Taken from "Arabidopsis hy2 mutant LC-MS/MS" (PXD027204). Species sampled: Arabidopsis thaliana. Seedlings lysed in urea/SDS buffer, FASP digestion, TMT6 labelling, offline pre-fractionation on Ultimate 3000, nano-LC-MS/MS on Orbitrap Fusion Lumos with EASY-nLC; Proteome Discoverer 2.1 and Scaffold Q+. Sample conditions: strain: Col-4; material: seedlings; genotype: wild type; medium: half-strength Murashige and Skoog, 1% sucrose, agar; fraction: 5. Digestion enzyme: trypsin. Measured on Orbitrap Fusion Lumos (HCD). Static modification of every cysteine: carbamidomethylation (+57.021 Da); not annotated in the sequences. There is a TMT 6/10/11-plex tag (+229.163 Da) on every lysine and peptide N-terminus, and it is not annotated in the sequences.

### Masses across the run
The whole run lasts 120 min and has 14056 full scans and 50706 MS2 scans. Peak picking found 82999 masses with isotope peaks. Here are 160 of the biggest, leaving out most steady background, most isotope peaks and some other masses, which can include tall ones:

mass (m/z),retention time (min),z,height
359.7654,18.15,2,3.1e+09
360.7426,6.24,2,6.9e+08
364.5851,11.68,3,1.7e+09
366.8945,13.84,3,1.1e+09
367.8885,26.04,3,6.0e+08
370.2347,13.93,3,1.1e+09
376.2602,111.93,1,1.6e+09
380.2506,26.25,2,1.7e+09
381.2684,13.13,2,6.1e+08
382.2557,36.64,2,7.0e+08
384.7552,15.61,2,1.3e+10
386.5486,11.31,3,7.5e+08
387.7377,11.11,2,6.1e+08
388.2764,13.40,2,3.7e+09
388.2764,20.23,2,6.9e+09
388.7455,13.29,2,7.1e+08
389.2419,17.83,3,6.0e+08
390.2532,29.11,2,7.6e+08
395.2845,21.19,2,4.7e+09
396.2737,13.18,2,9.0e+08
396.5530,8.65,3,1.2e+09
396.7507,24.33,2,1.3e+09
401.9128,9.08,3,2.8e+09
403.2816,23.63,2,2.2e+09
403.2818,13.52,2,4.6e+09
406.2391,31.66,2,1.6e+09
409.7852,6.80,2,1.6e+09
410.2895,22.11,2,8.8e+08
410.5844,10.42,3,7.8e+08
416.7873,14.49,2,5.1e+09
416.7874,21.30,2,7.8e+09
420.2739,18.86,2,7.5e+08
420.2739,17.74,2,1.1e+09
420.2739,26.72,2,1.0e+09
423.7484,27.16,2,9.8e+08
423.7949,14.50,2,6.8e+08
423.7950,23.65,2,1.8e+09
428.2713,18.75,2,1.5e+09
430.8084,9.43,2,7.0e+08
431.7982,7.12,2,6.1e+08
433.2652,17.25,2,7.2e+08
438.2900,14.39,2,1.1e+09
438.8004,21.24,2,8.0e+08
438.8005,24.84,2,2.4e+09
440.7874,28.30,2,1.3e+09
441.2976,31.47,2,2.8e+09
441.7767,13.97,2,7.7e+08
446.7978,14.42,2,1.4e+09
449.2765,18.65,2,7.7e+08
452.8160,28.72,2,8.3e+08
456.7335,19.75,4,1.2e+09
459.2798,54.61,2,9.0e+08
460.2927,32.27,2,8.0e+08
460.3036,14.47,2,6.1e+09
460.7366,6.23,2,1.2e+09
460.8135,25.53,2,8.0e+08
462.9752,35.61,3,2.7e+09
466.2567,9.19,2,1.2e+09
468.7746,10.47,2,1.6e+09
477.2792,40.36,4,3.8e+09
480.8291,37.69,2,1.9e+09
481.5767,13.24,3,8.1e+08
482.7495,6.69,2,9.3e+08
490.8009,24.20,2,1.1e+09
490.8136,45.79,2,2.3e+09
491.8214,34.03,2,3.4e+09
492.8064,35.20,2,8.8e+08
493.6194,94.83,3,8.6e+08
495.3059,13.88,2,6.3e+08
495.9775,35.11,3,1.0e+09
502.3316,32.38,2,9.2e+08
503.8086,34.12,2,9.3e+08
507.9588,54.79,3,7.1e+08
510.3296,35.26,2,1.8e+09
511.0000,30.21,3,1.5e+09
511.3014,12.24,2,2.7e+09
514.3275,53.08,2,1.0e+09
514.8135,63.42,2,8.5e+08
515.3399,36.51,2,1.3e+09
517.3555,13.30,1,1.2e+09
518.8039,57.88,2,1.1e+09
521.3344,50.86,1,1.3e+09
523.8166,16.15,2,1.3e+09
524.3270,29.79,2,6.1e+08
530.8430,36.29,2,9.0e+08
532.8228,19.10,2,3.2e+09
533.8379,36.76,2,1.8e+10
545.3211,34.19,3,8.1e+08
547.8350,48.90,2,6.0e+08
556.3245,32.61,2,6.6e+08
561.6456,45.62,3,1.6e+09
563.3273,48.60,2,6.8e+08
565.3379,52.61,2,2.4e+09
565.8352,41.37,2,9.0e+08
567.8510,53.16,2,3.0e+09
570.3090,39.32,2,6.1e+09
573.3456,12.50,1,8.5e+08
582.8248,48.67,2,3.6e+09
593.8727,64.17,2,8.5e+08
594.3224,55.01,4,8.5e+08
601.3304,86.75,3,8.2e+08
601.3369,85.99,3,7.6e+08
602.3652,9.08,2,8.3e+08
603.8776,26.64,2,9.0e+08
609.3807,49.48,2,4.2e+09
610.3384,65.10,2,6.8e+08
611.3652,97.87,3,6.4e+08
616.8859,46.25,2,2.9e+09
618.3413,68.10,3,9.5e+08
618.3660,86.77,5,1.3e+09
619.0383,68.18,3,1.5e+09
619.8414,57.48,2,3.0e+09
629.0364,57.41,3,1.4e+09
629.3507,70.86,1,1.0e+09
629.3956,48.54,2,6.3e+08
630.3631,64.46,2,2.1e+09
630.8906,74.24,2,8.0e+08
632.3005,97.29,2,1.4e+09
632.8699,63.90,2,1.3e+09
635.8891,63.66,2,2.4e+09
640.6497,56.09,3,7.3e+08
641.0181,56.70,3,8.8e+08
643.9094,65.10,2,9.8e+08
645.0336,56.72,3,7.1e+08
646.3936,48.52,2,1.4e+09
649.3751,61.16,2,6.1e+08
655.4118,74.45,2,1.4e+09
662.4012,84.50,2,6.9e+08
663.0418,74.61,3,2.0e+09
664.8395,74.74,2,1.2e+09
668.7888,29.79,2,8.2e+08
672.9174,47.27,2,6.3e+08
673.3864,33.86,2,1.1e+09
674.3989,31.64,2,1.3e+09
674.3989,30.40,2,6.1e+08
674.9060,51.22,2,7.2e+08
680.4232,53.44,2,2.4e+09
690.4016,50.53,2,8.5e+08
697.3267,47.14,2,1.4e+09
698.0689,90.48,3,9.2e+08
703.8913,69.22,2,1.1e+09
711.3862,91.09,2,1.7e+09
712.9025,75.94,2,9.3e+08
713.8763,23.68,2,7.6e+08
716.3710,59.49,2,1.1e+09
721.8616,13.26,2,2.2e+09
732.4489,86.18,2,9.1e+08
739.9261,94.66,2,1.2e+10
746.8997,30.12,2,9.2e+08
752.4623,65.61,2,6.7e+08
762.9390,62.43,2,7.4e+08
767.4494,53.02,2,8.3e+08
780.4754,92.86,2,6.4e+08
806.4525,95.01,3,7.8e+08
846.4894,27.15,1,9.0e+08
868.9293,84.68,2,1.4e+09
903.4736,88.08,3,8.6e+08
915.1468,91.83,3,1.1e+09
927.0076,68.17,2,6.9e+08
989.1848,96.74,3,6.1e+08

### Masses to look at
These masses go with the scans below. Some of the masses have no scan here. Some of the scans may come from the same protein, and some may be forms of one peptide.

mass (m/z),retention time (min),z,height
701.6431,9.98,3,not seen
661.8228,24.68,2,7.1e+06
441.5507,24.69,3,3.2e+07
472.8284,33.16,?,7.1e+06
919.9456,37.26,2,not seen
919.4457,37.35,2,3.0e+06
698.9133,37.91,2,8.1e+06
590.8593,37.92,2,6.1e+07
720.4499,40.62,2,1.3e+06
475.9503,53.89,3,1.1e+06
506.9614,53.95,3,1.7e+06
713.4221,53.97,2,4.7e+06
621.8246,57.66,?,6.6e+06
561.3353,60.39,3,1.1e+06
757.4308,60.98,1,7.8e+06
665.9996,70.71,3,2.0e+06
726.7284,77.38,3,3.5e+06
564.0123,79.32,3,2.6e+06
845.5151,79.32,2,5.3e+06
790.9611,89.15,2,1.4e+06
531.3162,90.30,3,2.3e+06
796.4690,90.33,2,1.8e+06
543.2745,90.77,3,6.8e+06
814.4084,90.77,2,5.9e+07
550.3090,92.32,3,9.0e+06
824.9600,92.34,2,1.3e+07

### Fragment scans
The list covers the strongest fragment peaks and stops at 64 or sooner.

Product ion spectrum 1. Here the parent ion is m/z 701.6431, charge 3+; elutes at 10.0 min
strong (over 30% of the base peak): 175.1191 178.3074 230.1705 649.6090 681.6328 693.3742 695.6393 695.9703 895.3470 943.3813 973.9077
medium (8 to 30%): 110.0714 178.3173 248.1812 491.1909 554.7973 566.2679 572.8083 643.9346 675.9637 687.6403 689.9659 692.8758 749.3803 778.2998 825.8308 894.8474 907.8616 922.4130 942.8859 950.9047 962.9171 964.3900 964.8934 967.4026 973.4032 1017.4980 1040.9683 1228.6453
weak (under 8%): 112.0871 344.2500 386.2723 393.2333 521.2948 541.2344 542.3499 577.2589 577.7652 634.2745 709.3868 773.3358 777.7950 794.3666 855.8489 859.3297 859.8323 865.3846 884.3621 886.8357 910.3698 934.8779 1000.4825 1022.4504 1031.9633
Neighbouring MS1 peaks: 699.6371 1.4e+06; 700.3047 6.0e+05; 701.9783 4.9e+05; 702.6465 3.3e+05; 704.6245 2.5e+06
Candidate: unidentified

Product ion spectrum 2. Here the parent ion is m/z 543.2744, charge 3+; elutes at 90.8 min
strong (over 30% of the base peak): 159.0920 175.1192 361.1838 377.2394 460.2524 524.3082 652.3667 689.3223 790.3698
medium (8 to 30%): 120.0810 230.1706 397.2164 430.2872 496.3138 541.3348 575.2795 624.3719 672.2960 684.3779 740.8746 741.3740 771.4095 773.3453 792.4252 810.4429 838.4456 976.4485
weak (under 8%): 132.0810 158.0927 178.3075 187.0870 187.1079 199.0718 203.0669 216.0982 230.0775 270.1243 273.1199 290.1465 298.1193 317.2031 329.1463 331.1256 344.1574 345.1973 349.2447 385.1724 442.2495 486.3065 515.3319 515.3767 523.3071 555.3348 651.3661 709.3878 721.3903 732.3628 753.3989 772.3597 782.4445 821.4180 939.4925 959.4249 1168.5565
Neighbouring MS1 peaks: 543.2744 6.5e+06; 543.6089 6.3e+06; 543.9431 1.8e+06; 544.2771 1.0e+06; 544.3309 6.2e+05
Candidate: FFQWTNDVADR 99%
Fragment annotation:
imm. F 120.0810
y(1)-NH3 158.0927
imm. W 159.0920
y(1) 175.1192
int(TN) 216.0982
int(ND) 230.0775
cleaved tag 230.1706
y(2)-NH3 273.1199
y(2) 290.1465
int(NDV) 329.1463
int(TND) 331.1256
y(3)-NH3 344.1574
a(1) 349.2447
y(3) 361.1838
b(1) 377.2394
y(4) 460.2524
a(2) 496.3138
b(2) 524.3082
y(5) 575.2795
a(3) 624.3719
b(3) 652.3667
y(6)-NH3 672.2960
y(6) 689.3223
y(7)-H2O 772.3597
y(7)-NH3 773.3453
y(7) 790.3698
b(4)-NH3 821.4180
b(4) 838.4456
b(5) 939.4925
y(8)-NH3 959.4249
y(8) 976.4485
b(7) 1168.5565

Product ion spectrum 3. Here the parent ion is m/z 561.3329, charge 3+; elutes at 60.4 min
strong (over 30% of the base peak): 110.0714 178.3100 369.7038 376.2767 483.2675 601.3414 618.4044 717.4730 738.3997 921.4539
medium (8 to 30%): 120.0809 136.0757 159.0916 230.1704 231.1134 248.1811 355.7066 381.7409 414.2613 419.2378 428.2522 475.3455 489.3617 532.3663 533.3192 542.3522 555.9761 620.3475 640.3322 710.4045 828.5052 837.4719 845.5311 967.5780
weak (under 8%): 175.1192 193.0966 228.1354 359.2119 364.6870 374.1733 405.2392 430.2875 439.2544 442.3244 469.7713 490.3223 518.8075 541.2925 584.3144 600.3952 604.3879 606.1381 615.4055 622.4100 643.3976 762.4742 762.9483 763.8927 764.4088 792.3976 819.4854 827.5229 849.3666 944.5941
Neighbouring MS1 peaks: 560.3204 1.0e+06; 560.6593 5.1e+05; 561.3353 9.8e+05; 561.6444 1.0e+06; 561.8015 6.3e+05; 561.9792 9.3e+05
Candidate: ELEHVQVELK 99%
Fragment annotation:
imm. H 110.0714
int(VQ) 228.1354
cleaved tag 230.1704
b(1) 359.2119
b(4)^2 369.7038
y(1) 376.2767
y(5)-H2O^2 414.2613
b(5)^2 419.2378
b(6)^2 483.2675
y(2) 489.3617
y(3)-H2O 600.3952
b(3) 601.3414
y(3) 618.4044
a(4) 710.4045
y(4) 717.4730
b(4) 738.3997
y(5)-H2O 827.5229
y(5)-NH3 828.5052
b(5) 837.4719
y(5) 845.5311
y(6) 944.5941

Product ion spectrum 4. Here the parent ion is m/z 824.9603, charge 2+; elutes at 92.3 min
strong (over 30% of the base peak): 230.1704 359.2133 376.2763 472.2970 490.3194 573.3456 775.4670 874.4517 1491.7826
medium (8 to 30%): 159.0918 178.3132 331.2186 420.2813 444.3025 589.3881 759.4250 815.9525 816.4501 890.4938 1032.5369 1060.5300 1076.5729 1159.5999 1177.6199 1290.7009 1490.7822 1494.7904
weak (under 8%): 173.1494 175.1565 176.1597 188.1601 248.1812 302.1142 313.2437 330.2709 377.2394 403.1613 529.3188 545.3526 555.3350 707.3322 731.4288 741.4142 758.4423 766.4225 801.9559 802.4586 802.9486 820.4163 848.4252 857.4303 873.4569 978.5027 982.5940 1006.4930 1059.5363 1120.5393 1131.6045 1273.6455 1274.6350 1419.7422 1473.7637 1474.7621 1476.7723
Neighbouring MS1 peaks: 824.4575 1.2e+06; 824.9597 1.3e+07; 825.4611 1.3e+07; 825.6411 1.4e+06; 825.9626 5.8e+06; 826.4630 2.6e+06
Candidate: EITWDWVNK 99%
Fragment annotation:
imm. W 159.0918
cleaved tag 230.1704
int(WD) 302.1142
a(1) 331.2186
b(1) 359.2133
y(1) 376.2763
int(TWD) 403.1613
a(2) 444.3025
b(2) 472.2970
y(2) 490.3194
a(3) 545.3526
b(3)-H2O 555.3350
b(3) 573.3456
y(3) 589.3881
a(4) 731.4288
b(4)-H2O 741.4142
y(4)-NH3 758.4423
b(4) 759.4250
y(4) 775.4670
precursor-H2O^2 815.9525
precursor-NH3^2 816.4501
b(5) 874.4517
y(5) 890.4938
a(6) 1032.5369
b(6) 1060.5300
y(6) 1076.5729
a(7) 1131.6045
b(7) 1159.5999
y(7) 1177.6199
b(8) 1273.6455
y(8) 1290.7009

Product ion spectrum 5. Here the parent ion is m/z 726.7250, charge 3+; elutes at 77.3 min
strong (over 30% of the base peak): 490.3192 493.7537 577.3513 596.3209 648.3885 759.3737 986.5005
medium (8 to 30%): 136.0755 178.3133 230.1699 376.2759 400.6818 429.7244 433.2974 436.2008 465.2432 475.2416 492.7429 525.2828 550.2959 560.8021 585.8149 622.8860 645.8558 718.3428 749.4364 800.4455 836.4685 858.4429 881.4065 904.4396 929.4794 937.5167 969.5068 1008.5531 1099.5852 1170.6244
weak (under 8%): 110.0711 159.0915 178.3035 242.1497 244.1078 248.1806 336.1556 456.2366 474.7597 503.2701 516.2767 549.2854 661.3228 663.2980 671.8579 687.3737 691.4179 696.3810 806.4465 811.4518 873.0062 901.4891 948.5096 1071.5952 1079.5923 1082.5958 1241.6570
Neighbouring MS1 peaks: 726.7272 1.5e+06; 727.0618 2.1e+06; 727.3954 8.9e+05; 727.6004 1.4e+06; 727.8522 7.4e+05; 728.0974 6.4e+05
Candidate: DELGDVAGLAATSTASGGK 99%
Fragment annotation:
cleaved tag 230.1699
int(AGL) 242.1497
y(1) 376.2759
y(2) 433.2974
y(3) 490.3192
y(4) 577.3513
y(5) 648.3885
y(6) 749.4364
b(5) 759.3737
y(7) 836.4685
b(6) 858.4429
a(7) 901.4891
b(7) 929.4794
y(8) 937.5167
b(8) 986.5005
y(9) 1008.5531
a(9) 1071.5952
y(10) 1079.5923
b(9) 1099.5852
b(10) 1170.6244
b(11) 1241.6570
Probable second peptide in the scan: DNGM(ox)HALIIYDDLSK (3+), giving b(4) 663.2980, y(4) 691.4179, y(5) 806.4465, y(6) 969.5068, y(7) 1082.5958

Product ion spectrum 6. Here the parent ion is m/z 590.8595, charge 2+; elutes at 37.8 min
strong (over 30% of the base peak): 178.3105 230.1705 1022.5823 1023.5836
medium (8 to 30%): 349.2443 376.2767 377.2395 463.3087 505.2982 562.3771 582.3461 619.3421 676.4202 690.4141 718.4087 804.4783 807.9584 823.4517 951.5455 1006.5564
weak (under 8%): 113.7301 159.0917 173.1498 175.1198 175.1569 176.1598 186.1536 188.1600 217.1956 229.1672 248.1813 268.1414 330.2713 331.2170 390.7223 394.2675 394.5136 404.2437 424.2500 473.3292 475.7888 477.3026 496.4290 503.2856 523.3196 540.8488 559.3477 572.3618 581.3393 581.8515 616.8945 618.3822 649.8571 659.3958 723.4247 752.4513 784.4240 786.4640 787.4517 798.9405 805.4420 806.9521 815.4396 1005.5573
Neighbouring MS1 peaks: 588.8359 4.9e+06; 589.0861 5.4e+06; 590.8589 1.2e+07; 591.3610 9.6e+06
Candidate: AGFNVSK 30%; anything else 70%
Fragment annotation:
cleaved tag 230.1705
y(1) 376.2767
y(2) 463.3087
a(3) 477.3026
b(3) 505.2982
y(3) 562.3771
precursor-H2O^2 581.8515
precursor-NH3^2 582.3461
b(4) 619.3421
y(4)-NH3 659.3958
y(4) 676.4202
a(5) 690.4141
b(5) 718.4087
b(6) 805.4420

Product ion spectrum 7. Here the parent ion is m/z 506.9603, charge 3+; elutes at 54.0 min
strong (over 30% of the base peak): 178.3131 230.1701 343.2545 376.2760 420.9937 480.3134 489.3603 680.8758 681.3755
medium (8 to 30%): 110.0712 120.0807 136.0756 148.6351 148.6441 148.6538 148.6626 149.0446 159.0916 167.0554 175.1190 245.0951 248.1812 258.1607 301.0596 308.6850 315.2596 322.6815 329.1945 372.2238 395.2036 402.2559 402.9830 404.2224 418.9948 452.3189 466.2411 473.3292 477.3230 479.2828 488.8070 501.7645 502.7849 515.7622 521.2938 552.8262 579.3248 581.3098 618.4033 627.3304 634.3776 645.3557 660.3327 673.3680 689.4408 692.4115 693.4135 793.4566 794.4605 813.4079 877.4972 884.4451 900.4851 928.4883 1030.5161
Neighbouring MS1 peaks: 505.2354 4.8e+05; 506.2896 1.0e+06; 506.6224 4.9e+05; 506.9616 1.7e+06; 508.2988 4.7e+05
Candidate: EREWAELK 99%
Fragment annotation:
imm. W 159.0916
cleaved tag 230.1701
b(2)^2 258.1607
b(3)^2 322.6815
y(1) 376.2760
y(2) 489.3603
y(6)^2 502.7849
b(6)^2 515.7622
y(3) 618.4033
b(3)-NH3 627.3304
y(4) 689.4408
b(4)-NH3 813.4079
b(5)-NH3 884.4451
b(6) 1030.5161
Probable second peptide in the scan: IHPM(ox)TIIAGYR (3+), giving y(1) 175.1190, y(3) 395.2036, y(4) 466.2411, b(2) 480.3134, y(5) 579.3248, y(6) 692.4115, y(7) 793.4566

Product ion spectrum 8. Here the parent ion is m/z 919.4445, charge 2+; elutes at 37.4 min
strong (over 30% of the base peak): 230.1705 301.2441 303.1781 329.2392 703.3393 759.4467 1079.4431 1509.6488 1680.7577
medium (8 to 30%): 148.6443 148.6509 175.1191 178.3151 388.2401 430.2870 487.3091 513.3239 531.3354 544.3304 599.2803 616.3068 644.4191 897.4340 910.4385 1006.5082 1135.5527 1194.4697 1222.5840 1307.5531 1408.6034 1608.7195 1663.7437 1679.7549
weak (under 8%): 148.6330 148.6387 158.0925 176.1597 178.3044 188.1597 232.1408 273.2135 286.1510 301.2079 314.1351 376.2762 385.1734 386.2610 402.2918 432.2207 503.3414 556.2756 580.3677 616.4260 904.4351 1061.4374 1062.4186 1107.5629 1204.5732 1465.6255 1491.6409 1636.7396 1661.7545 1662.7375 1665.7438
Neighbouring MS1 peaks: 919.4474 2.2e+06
Candidate: VTTLDCSESPSEAGR 99%
Fragment annotation:
y(1)-NH3 158.0925
y(1) 175.1191
cleaved tag 230.1705
y(2) 232.1408
y(3)-NH3 286.1510
a(1) 301.2441
y(3) 303.1781
int(ESP) 314.1351
b(1) 329.2392
int(PSEA) 385.1734
a(2) 402.2918
b(2) 430.2870
y(4) 432.2207
a(3) 503.3414
b(3)-H2O 513.3239
b(3) 531.3354
y(6)-NH3 599.2803
y(6) 616.3068
a(4) 616.4260
b(4) 644.4191
y(7) 703.3393
b(5) 759.4467
precursor-H2O^2 910.4385
b(7) 1006.5082
y(10)-H2O 1061.4374
y(10)-NH3 1062.4186
y(10) 1079.4431
a(8) 1107.5629
b(8) 1135.5527
y(11) 1194.4697
b(9)-H2O 1204.5732
b(9) 1222.5840
y(12) 1307.5531
y(13) 1408.6034
y(14)-H2O 1491.6409
y(14) 1509.6488

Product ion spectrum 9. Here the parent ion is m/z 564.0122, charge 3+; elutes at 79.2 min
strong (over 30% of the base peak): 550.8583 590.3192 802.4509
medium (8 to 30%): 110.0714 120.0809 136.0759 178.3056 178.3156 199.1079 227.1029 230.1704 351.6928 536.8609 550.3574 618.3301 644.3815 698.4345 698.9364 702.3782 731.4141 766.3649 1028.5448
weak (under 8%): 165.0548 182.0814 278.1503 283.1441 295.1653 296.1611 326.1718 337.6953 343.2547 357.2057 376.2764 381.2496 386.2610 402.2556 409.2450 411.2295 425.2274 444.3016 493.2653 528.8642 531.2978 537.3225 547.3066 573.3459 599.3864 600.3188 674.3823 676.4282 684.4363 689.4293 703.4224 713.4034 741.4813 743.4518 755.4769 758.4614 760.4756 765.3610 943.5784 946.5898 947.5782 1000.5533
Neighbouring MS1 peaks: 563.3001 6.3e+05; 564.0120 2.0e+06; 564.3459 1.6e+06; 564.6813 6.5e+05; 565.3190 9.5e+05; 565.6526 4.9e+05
Candidate: ITEAVKPPTLY 99%
Fragment annotation:
imm. Y 136.0759
y(1) 182.0814
cleaved tag 230.1704
int(PPT-H2O) 278.1503
y(2) 295.1653
int(PPT) 296.1611
b(1) 343.2547
int(PPTL) 409.2450
b(2) 444.3016
y(4) 493.2653
b(6)^2 550.8583
b(3) 573.3459
y(5) 590.3192
b(7)^2 599.3864
b(4) 644.3815
b(9)-H2O^2 689.4293
b(9)^2 698.4345
b(9)^2 iso1 698.9364
b(5) 743.4518
y(6) 947.5782

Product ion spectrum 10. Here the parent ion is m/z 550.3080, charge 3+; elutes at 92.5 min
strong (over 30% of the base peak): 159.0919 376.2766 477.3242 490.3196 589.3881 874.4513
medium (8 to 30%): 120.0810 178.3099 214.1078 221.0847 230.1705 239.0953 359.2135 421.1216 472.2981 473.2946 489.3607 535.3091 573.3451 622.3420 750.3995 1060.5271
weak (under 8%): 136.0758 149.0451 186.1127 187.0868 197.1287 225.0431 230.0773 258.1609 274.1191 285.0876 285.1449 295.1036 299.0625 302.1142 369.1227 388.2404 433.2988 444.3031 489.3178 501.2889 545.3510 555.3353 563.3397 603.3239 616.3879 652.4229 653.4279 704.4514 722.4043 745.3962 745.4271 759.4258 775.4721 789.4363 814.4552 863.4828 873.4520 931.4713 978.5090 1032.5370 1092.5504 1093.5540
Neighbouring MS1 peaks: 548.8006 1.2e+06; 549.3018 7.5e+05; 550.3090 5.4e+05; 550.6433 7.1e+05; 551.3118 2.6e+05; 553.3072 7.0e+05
The same neutral mass as scan 4, at another charge and at about the same time. The peaks in common include scan 4's b(3), b(4), b(5), b(6), y(1), y(2), y(3) and y(4).
Candidate: EITWDWVNK 99%
Fragment annotation:
imm. W 159.0919
cleaved tag 230.1705
int(WD-CO) 274.1191
int(WD) 302.1142
b(1) 359.2135
y(1) 376.2766
y(4)^2 388.2404
a(2) 444.3031
b(2) 472.2981
y(2)-NH3 473.2946
y(2) 490.3196
a(3) 545.3510
b(3)-H2O 555.3353
b(3) 573.3451
y(3) 589.3881
b(4) 759.4258
y(4) 775.4721
b(5) 874.4513
a(6) 1032.5370
b(6) 1060.5271

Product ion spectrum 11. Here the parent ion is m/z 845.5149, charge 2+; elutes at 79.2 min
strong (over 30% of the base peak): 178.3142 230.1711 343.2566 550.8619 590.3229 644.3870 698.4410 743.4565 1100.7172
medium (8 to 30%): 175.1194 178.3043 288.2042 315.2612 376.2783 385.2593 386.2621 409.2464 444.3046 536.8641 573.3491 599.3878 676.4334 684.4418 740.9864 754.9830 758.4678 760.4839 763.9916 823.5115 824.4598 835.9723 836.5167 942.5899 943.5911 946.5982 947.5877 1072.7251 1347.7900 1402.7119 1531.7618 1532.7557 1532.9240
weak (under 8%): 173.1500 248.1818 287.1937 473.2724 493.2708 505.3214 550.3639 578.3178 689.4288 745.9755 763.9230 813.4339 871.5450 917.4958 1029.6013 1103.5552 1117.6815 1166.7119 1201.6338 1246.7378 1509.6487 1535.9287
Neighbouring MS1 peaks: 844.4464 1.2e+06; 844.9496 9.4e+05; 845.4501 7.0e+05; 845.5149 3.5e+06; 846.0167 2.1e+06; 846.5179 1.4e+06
The same neutral mass as scan 9, in a different charge state and at about the same time. Shared peaks include that scan's b(4), b(5), b(6)^2, b(7)^2, b(9)^2, y(4), y(5) and y(6).
Candidate: ITEAVKPPTLY 99%
Fragment annotation:
cleaved tag 230.1711
a(1) 315.2612
b(1) 343.2566
int(PPTL) 409.2464
b(2) 444.3046
y(4) 493.2708
b(6)^2 550.8619
b(3) 573.3491
y(5) 590.3229
b(7)^2 599.3878
b(4) 644.3870
b(9)-H2O^2 689.4288
b(9)^2 698.4410
b(5) 743.4565
b(10)-H2O^2 745.9755
b(10)^2 754.9830
precursor-H2O^2 836.5167
y(6) 947.5877
a(6) 1072.7251
b(6) 1100.7172
y(8) 1117.6815
y(9) 1246.7378
y(10) 1347.7900

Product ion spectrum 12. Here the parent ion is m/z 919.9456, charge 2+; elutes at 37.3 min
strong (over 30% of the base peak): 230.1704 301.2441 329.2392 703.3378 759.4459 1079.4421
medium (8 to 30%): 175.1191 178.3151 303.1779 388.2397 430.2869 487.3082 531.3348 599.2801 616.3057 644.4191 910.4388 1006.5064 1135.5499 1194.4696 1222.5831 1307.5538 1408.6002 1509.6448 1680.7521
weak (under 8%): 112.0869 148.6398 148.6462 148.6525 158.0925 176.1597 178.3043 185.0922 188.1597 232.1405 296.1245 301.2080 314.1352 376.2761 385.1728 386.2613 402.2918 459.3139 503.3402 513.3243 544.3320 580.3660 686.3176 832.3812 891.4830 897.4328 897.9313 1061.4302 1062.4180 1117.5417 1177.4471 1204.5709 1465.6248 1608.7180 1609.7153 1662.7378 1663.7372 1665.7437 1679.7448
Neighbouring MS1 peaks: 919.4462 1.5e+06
Candidate: VTTLDCSESPSEAGR as its M+1 isotope 99%
Fragment annotation:
imm. R-NH3 112.0869
y(1)-NH3 158.0925
y(1) 175.1191
int(SP) 185.0922
cleaved tag 230.1704
y(2) 232.1405
int(ESP-H2O) 296.1245
a(1) 301.2441
y(3) 303.1779
int(ESP) 314.1352
b(1) 329.2392
int(PSEA) 385.1728
a(2) 402.2918
b(2) 430.2869
a(3) 503.3402
b(3)-H2O 513.3243
b(3) 531.3348
y(6)-NH3 599.2801
y(6) 616.3057
b(4) 644.4191
y(7)-NH3 686.3176
y(7) 703.3378
b(5) 759.4459
y(8) 832.3812
precursor-H2O^2 910.4388
b(7) 1006.5064
y(10)-H2O 1061.4302
y(10)-NH3 1062.4180
y(10) 1079.4421
b(8)-H2O 1117.5417
b(8) 1135.5499
y(11)-NH3 1177.4471
y(11) 1194.4696
b(9)-H2O 1204.5709
b(9) 1222.5831
y(12) 1307.5538
y(13) 1408.6002
y(14) 1509.6448

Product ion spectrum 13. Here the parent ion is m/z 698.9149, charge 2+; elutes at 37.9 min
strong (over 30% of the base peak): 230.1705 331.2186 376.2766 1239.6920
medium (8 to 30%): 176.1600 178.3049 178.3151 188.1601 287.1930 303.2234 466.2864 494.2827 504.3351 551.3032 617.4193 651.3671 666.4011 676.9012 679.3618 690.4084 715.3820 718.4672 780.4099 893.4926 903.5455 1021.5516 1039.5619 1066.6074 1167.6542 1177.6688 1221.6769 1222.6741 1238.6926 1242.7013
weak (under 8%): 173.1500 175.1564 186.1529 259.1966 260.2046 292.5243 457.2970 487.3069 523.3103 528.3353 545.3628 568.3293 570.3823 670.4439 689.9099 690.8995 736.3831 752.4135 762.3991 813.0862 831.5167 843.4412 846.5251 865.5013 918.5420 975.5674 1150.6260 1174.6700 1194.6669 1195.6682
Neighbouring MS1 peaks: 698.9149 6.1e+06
Candidate: TYGQTLQK 99%
Fragment annotation:
cleaved tag 230.1705
a(1) 303.2234
b(1) 331.2186
y(1) 376.2766
a(2) 466.2864
y(2)-NH3 487.3069
b(2) 494.2827
y(2) 504.3351
a(3) 523.3103
b(3) 551.3032
y(3) 617.4193
a(4) 651.3671
b(4) 679.3618
precursor-H2O^2 689.9099
precursor-H2O^2 iso1 690.4084
y(4) 718.4672
a(5) 752.4135
b(5)-H2O 762.3991
b(5) 780.4099
y(5) 846.5251
a(6) 865.5013
b(6) 893.4926
y(6) 903.5455
b(7) 1021.5516
y(7) 1066.6074

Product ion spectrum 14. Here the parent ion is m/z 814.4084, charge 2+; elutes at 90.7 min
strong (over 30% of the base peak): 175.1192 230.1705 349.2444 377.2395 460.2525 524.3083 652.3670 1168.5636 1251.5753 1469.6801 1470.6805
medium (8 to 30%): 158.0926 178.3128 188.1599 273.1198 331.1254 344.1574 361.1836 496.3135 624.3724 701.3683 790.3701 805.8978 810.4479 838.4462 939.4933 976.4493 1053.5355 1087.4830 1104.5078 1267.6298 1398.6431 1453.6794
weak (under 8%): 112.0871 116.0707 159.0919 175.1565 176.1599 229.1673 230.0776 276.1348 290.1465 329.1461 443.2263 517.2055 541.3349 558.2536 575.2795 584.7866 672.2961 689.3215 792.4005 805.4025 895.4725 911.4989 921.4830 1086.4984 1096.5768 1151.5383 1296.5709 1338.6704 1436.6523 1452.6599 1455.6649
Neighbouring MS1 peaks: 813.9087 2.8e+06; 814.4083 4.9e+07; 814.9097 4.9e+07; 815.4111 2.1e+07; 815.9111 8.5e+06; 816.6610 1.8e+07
Same neutral mass as scan 2, at another charge and at about the same time. Shared peaks include that scan's y(1), y(2), y(3), y(4), y(5), y(6), y(7) and y(8).
Candidate: FFQWTNDVADR 99%
Fragment annotation:
imm. R-NH3 112.0871
y(1)-NH3 158.0926
imm. W 159.0919
y(1) 175.1192
int(ND) 230.0776
cleaved tag 230.1705
y(2)-NH3 273.1198
int(FQ) 276.1348
y(2) 290.1465
int(NDV) 329.1461
int(TND) 331.1254
y(3)-NH3 344.1574
a(1) 349.2444
y(3) 361.1836
b(1) 377.2395
y(4)-NH3 443.2263
y(4) 460.2525
a(2) 496.3135
int(WTND) 517.2055
b(2) 524.3083
y(5)-NH3 558.2536
y(5) 575.2795
a(3) 624.3724
b(3) 652.3670
y(6)-NH3 672.2961
y(6) 689.3215
y(7) 790.3701
precursor-H2O^2 805.4025
precursor-NH3^2 805.8978
a(4) 810.4479
b(4) 838.4462
a(5) 911.4989
b(5)-H2O 921.4830
b(5) 939.4933
y(8) 976.4493
b(6) 1053.5355
y(9)-H2O 1086.4984
y(9)-NH3 1087.4830
y(9) 1104.5078
b(7)-NH3 1151.5383
b(7) 1168.5636
y(10) 1251.5753
b(8) 1267.6298
b(9) 1338.6704

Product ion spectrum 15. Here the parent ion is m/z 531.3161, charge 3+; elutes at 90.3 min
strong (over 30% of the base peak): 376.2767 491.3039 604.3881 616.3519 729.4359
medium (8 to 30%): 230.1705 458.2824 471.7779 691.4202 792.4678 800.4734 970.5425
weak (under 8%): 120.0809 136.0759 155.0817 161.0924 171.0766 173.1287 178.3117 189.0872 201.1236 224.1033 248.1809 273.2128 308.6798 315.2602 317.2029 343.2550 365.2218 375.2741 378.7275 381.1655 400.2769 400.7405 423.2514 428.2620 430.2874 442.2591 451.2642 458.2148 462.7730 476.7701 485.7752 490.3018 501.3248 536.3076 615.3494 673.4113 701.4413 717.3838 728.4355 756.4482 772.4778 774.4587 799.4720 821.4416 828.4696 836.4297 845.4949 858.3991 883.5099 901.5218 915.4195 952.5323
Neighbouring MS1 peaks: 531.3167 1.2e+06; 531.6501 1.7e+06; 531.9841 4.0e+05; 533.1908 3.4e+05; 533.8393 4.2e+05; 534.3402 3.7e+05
Candidate: SLADLATSLDK 99%
Fragment annotation:
int(TS-CO) 161.0924
int(TS-H2O) 171.0766
int(SL-CO) 173.1287
int(TS) 189.0872
int(SL) 201.1236
cleaved tag 230.1705
b(1) 317.2029
y(1) 376.2767
y(6)-H2O^2 423.2514
b(2) 430.2874
y(2) 491.3039
b(3) 501.3248
y(3) 604.3881
b(4) 616.3519
y(4)-H2O 673.4113
y(4) 691.4202
a(5) 701.4413
b(5) 729.4359
a(6) 772.4778
y(5)-H2O 774.4587
y(5) 792.4678
b(6) 800.4734
y(6)-H2O 845.4949
b(7)-H2O 883.5099
b(7) 901.5218
b(8)-H2O 970.5425

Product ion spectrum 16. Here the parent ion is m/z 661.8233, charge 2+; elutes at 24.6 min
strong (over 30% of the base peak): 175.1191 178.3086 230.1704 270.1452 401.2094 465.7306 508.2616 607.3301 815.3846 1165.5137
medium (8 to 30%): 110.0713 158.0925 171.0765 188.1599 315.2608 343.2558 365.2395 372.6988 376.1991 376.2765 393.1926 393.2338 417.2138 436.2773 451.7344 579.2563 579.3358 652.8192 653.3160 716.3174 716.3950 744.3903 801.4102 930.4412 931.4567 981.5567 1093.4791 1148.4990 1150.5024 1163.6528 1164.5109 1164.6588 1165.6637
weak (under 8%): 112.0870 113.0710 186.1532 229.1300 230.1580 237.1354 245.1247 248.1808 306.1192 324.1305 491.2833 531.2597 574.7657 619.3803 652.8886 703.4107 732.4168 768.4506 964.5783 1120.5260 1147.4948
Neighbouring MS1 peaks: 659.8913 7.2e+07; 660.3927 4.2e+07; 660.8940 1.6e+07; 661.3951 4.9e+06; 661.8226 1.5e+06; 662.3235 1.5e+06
Candidate: YDVHGEMSR 99%
Fragment annotation:
imm. H 110.0713
imm. R-NH3 112.0870
y(1)-NH3 158.0925
y(1) 175.1191
cleaved tag 230.1704
int(VH) 237.1354
y(2)-NH3 245.1247
int(HGE-H2O) 306.1192
int(HGE) 324.1305
a(1) 365.2395
b(4)^2 372.6988
y(3) 393.1926
b(1) 393.2338
b(5)^2 401.2094
b(6)^2 465.7306
b(2) 508.2616
b(8)^2 574.7657
y(5) 579.2563
a(3) 579.3358
b(3) 607.3301
precursor-H2O^2 652.8192
precursor-NH3^2 653.3160
y(6) 716.3174
a(4) 716.3950
b(4) 744.3903
b(5) 801.4102
y(7) 815.3846

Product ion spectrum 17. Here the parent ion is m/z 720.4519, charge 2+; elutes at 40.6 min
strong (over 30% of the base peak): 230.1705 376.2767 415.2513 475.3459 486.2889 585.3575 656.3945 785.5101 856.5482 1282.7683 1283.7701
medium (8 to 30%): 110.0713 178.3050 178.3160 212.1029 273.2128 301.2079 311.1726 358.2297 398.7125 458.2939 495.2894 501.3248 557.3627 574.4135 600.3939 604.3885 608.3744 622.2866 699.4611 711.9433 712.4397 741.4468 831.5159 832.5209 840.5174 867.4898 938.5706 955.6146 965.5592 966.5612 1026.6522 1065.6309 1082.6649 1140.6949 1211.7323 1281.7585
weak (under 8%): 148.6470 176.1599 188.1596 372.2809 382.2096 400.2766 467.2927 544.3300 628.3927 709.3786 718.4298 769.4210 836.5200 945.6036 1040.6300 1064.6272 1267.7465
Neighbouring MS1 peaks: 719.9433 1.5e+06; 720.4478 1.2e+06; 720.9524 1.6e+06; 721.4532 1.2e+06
Candidate: GITVVHEVK 99%
Fragment annotation:
imm. H 110.0713
cleaved tag 230.1705
a(2) 372.2809
y(1) 376.2767
b(2) 400.2766
y(2) 475.3459
b(3) 501.3248
b(4) 600.3939
y(3) 604.3885
b(5) 699.4611
precursor-NH3^2 711.9433
y(4) 741.4468
b(6) 836.5200
y(5) 840.5174
b(7) 965.5592
y(7) 1040.6300
b(8) 1064.6272
Probable second peptide in the scan: ANAVAPNVVK (2+), giving b(2) 415.2513, b(3) 486.2889, y(3) 574.4135, b(4) 585.3575, b(5) 656.3945, y(5) 785.5101, y(6) 856.5482, b(7) 867.4898, y(7) 955.6146, b(8) 966.5612, y(8) 1026.6522, b(9) 1065.6309, y(9) 1140.6949

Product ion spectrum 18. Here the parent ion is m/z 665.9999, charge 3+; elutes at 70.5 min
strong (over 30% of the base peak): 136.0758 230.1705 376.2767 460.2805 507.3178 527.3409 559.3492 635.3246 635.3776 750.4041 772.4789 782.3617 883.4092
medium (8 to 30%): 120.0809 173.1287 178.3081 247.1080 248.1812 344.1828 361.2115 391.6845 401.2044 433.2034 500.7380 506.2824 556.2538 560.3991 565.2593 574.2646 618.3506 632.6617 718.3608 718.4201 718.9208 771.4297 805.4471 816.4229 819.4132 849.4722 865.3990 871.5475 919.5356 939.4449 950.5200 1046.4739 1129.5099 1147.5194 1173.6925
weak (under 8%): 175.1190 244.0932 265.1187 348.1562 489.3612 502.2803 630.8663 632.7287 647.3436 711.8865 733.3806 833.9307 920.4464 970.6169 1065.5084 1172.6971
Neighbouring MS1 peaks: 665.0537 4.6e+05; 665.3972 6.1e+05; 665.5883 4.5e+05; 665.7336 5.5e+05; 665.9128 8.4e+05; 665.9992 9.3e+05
Candidate: FEEM(ox)TYTVDQMK 99%
Fragment annotation:
imm. F 120.0809
imm. Y 136.0758
cleaved tag 230.1705
int(DQ) 244.0932
int(TY-H2O) 247.1080
int(TY) 265.1187
y(1) 376.2767
b(2) 506.2824
y(2) 507.3178
y(3)-NH3 618.3506
b(3) 635.3246
y(3) 635.3776
b(4)-CH4SO 718.3608
y(4)-NH3 733.3806
y(4) 750.4041
b(4) 782.3617
b(5)-CH4SO 819.4132
y(5) 849.4722
b(5)-H2O 865.3990
b(5) 883.4092
y(6) 950.5200
b(6) 1046.4739
b(7)-H2O 1129.5099
b(7) 1147.5194

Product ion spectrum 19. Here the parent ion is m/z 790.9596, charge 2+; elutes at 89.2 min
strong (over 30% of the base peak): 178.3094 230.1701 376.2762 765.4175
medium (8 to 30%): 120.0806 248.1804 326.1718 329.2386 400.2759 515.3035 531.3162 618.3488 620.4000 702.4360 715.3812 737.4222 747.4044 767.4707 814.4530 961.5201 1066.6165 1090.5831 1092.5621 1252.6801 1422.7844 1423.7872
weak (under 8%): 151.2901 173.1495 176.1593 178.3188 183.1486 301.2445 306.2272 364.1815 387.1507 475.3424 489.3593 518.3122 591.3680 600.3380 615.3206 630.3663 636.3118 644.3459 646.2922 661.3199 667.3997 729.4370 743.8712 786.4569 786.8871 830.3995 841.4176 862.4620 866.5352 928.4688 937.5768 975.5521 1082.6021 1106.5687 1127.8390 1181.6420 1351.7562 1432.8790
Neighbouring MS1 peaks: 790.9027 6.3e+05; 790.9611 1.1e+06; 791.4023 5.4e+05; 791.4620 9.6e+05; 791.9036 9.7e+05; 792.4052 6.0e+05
Candidate: VADEAVFMIK 99%
Fragment annotation:
imm. F 120.0806
cleaved tag 230.1701
a(1) 301.2445
b(1) 329.2386
y(1) 376.2762
int(ADEA) 387.1507
b(2) 400.2759
y(2) 489.3593
b(3) 515.3035
y(3) 620.4000
b(4) 644.3459
b(5) 715.3812
y(4) 767.4707
a(6) 786.4569
b(6) 814.4530
y(5) 866.5352
y(6) 937.5768
b(7) 961.5201
y(7) 1066.6165
b(8) 1092.5621
y(8) 1181.6420
y(9) 1252.6801

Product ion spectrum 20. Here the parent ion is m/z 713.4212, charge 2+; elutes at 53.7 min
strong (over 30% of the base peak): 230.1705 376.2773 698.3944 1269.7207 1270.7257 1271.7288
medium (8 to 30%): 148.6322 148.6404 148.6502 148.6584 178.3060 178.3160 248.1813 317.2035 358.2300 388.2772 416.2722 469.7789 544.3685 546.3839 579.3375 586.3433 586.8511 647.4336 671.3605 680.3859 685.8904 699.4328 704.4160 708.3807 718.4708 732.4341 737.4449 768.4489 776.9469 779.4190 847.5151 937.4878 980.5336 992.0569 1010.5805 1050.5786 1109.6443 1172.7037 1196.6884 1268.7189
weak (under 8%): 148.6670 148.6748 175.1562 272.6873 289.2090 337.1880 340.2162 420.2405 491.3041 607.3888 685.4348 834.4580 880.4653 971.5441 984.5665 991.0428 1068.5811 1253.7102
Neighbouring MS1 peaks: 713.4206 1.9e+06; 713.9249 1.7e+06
Candidate: SVYEATGLK 99%
Fragment annotation:
cleaved tag 230.1705
a(1) 289.2090
b(1) 317.2035
y(1) 376.2773
a(2) 388.2772
b(2) 416.2722
y(3) 546.3839
b(3) 579.3375
y(4) 647.4336
a(4) 680.3859
precursor-H2O^2 704.4160
b(4) 708.3807
y(5) 718.4708
b(5) 779.4190
y(6) 847.5151
b(6) 880.4653
b(7) 937.4878
y(7) 1010.5805
b(8) 1050.5786
y(8) 1109.6443

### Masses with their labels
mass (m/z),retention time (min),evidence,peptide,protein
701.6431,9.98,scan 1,unassigned,-
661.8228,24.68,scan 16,YDVHGEMSR,hypothetical protein (A0A7G2F3G0)
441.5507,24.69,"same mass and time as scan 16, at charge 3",YDVHGEMSR,hypothetical protein (A0A7G2F3G0)
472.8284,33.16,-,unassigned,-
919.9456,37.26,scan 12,VTTLDCSESPSEAGR as its M+1 isotope,CRWN4
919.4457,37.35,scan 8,VTTLDCSESPSEAGR,CRWN4
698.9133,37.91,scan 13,TYGQTLQK,RPI4
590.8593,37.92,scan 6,AGFNVSK (only a guess),"POX1 (or a close relative), if the peptide is right"
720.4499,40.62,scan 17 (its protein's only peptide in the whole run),GITVVHEVK,Uncharacterized protein AT4g11790 (Q9T0E6) (rests on one peptide)
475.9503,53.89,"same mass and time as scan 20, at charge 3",SVYEATGLK,POX1
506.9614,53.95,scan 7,EREWAELK,CRWN4
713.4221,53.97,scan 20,SVYEATGLK,POX1
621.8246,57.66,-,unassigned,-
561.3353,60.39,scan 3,ELEHVQVELK,CRWN4
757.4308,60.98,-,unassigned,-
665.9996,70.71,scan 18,FEEM(ox)TYTVDQMK,TIF3C1
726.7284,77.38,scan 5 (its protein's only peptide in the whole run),DELGDVAGLAATSTASGGK,At2g37990 (rests on one peptide)
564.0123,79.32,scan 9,ITEAVKPPTLY,TIF3C1
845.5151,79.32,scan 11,ITEAVKPPTLY,TIF3C1
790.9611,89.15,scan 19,VADEAVFMIK,RPI4
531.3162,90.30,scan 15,SLADLATSLDK,RPI4
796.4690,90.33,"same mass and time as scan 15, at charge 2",SLADLATSLDK,RPI4
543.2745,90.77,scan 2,FFQWTNDVADR,hypothetical protein (A0A7G2F3G0)
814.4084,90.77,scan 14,FFQWTNDVADR,hypothetical protein (A0A7G2F3G0)
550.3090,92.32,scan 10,EITWDWVNK,TIF3C1
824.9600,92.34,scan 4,EITWDWVNK,TIF3C1

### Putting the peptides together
- Scans 2, 14 and 16: 2 peptides of hypothetical protein (AT9943_LOCUS17567, A0A7G2F3G0). These scans cover residues 72-80 and 679-689 of its 752 residues.
- Scans 3, 7, 8 and 12: 3 peptides of Protein CROWDED NUCLEI 4 (CRWN4, Q9FLH0). These scans cover residues 671-680, 697-704 and 962-976 of its 1010 residues.
- Scans 4, 9, 10, 11 and 18: 3 peptides of Eukaryotic translation initiation factor 3 subunit C (TIF3C1, O49160). These scans cover residues 60-71, 99-109 and 236-244 of its 900 residues.
- Scans 13, 15 and 19: 3 peptides of Probable ribose-5-phosphate isomerase 4, chloroplastic (RPI4, Q9FI13). These scans cover residues 154-163, 238-248 and 289-296 of its 296 residues.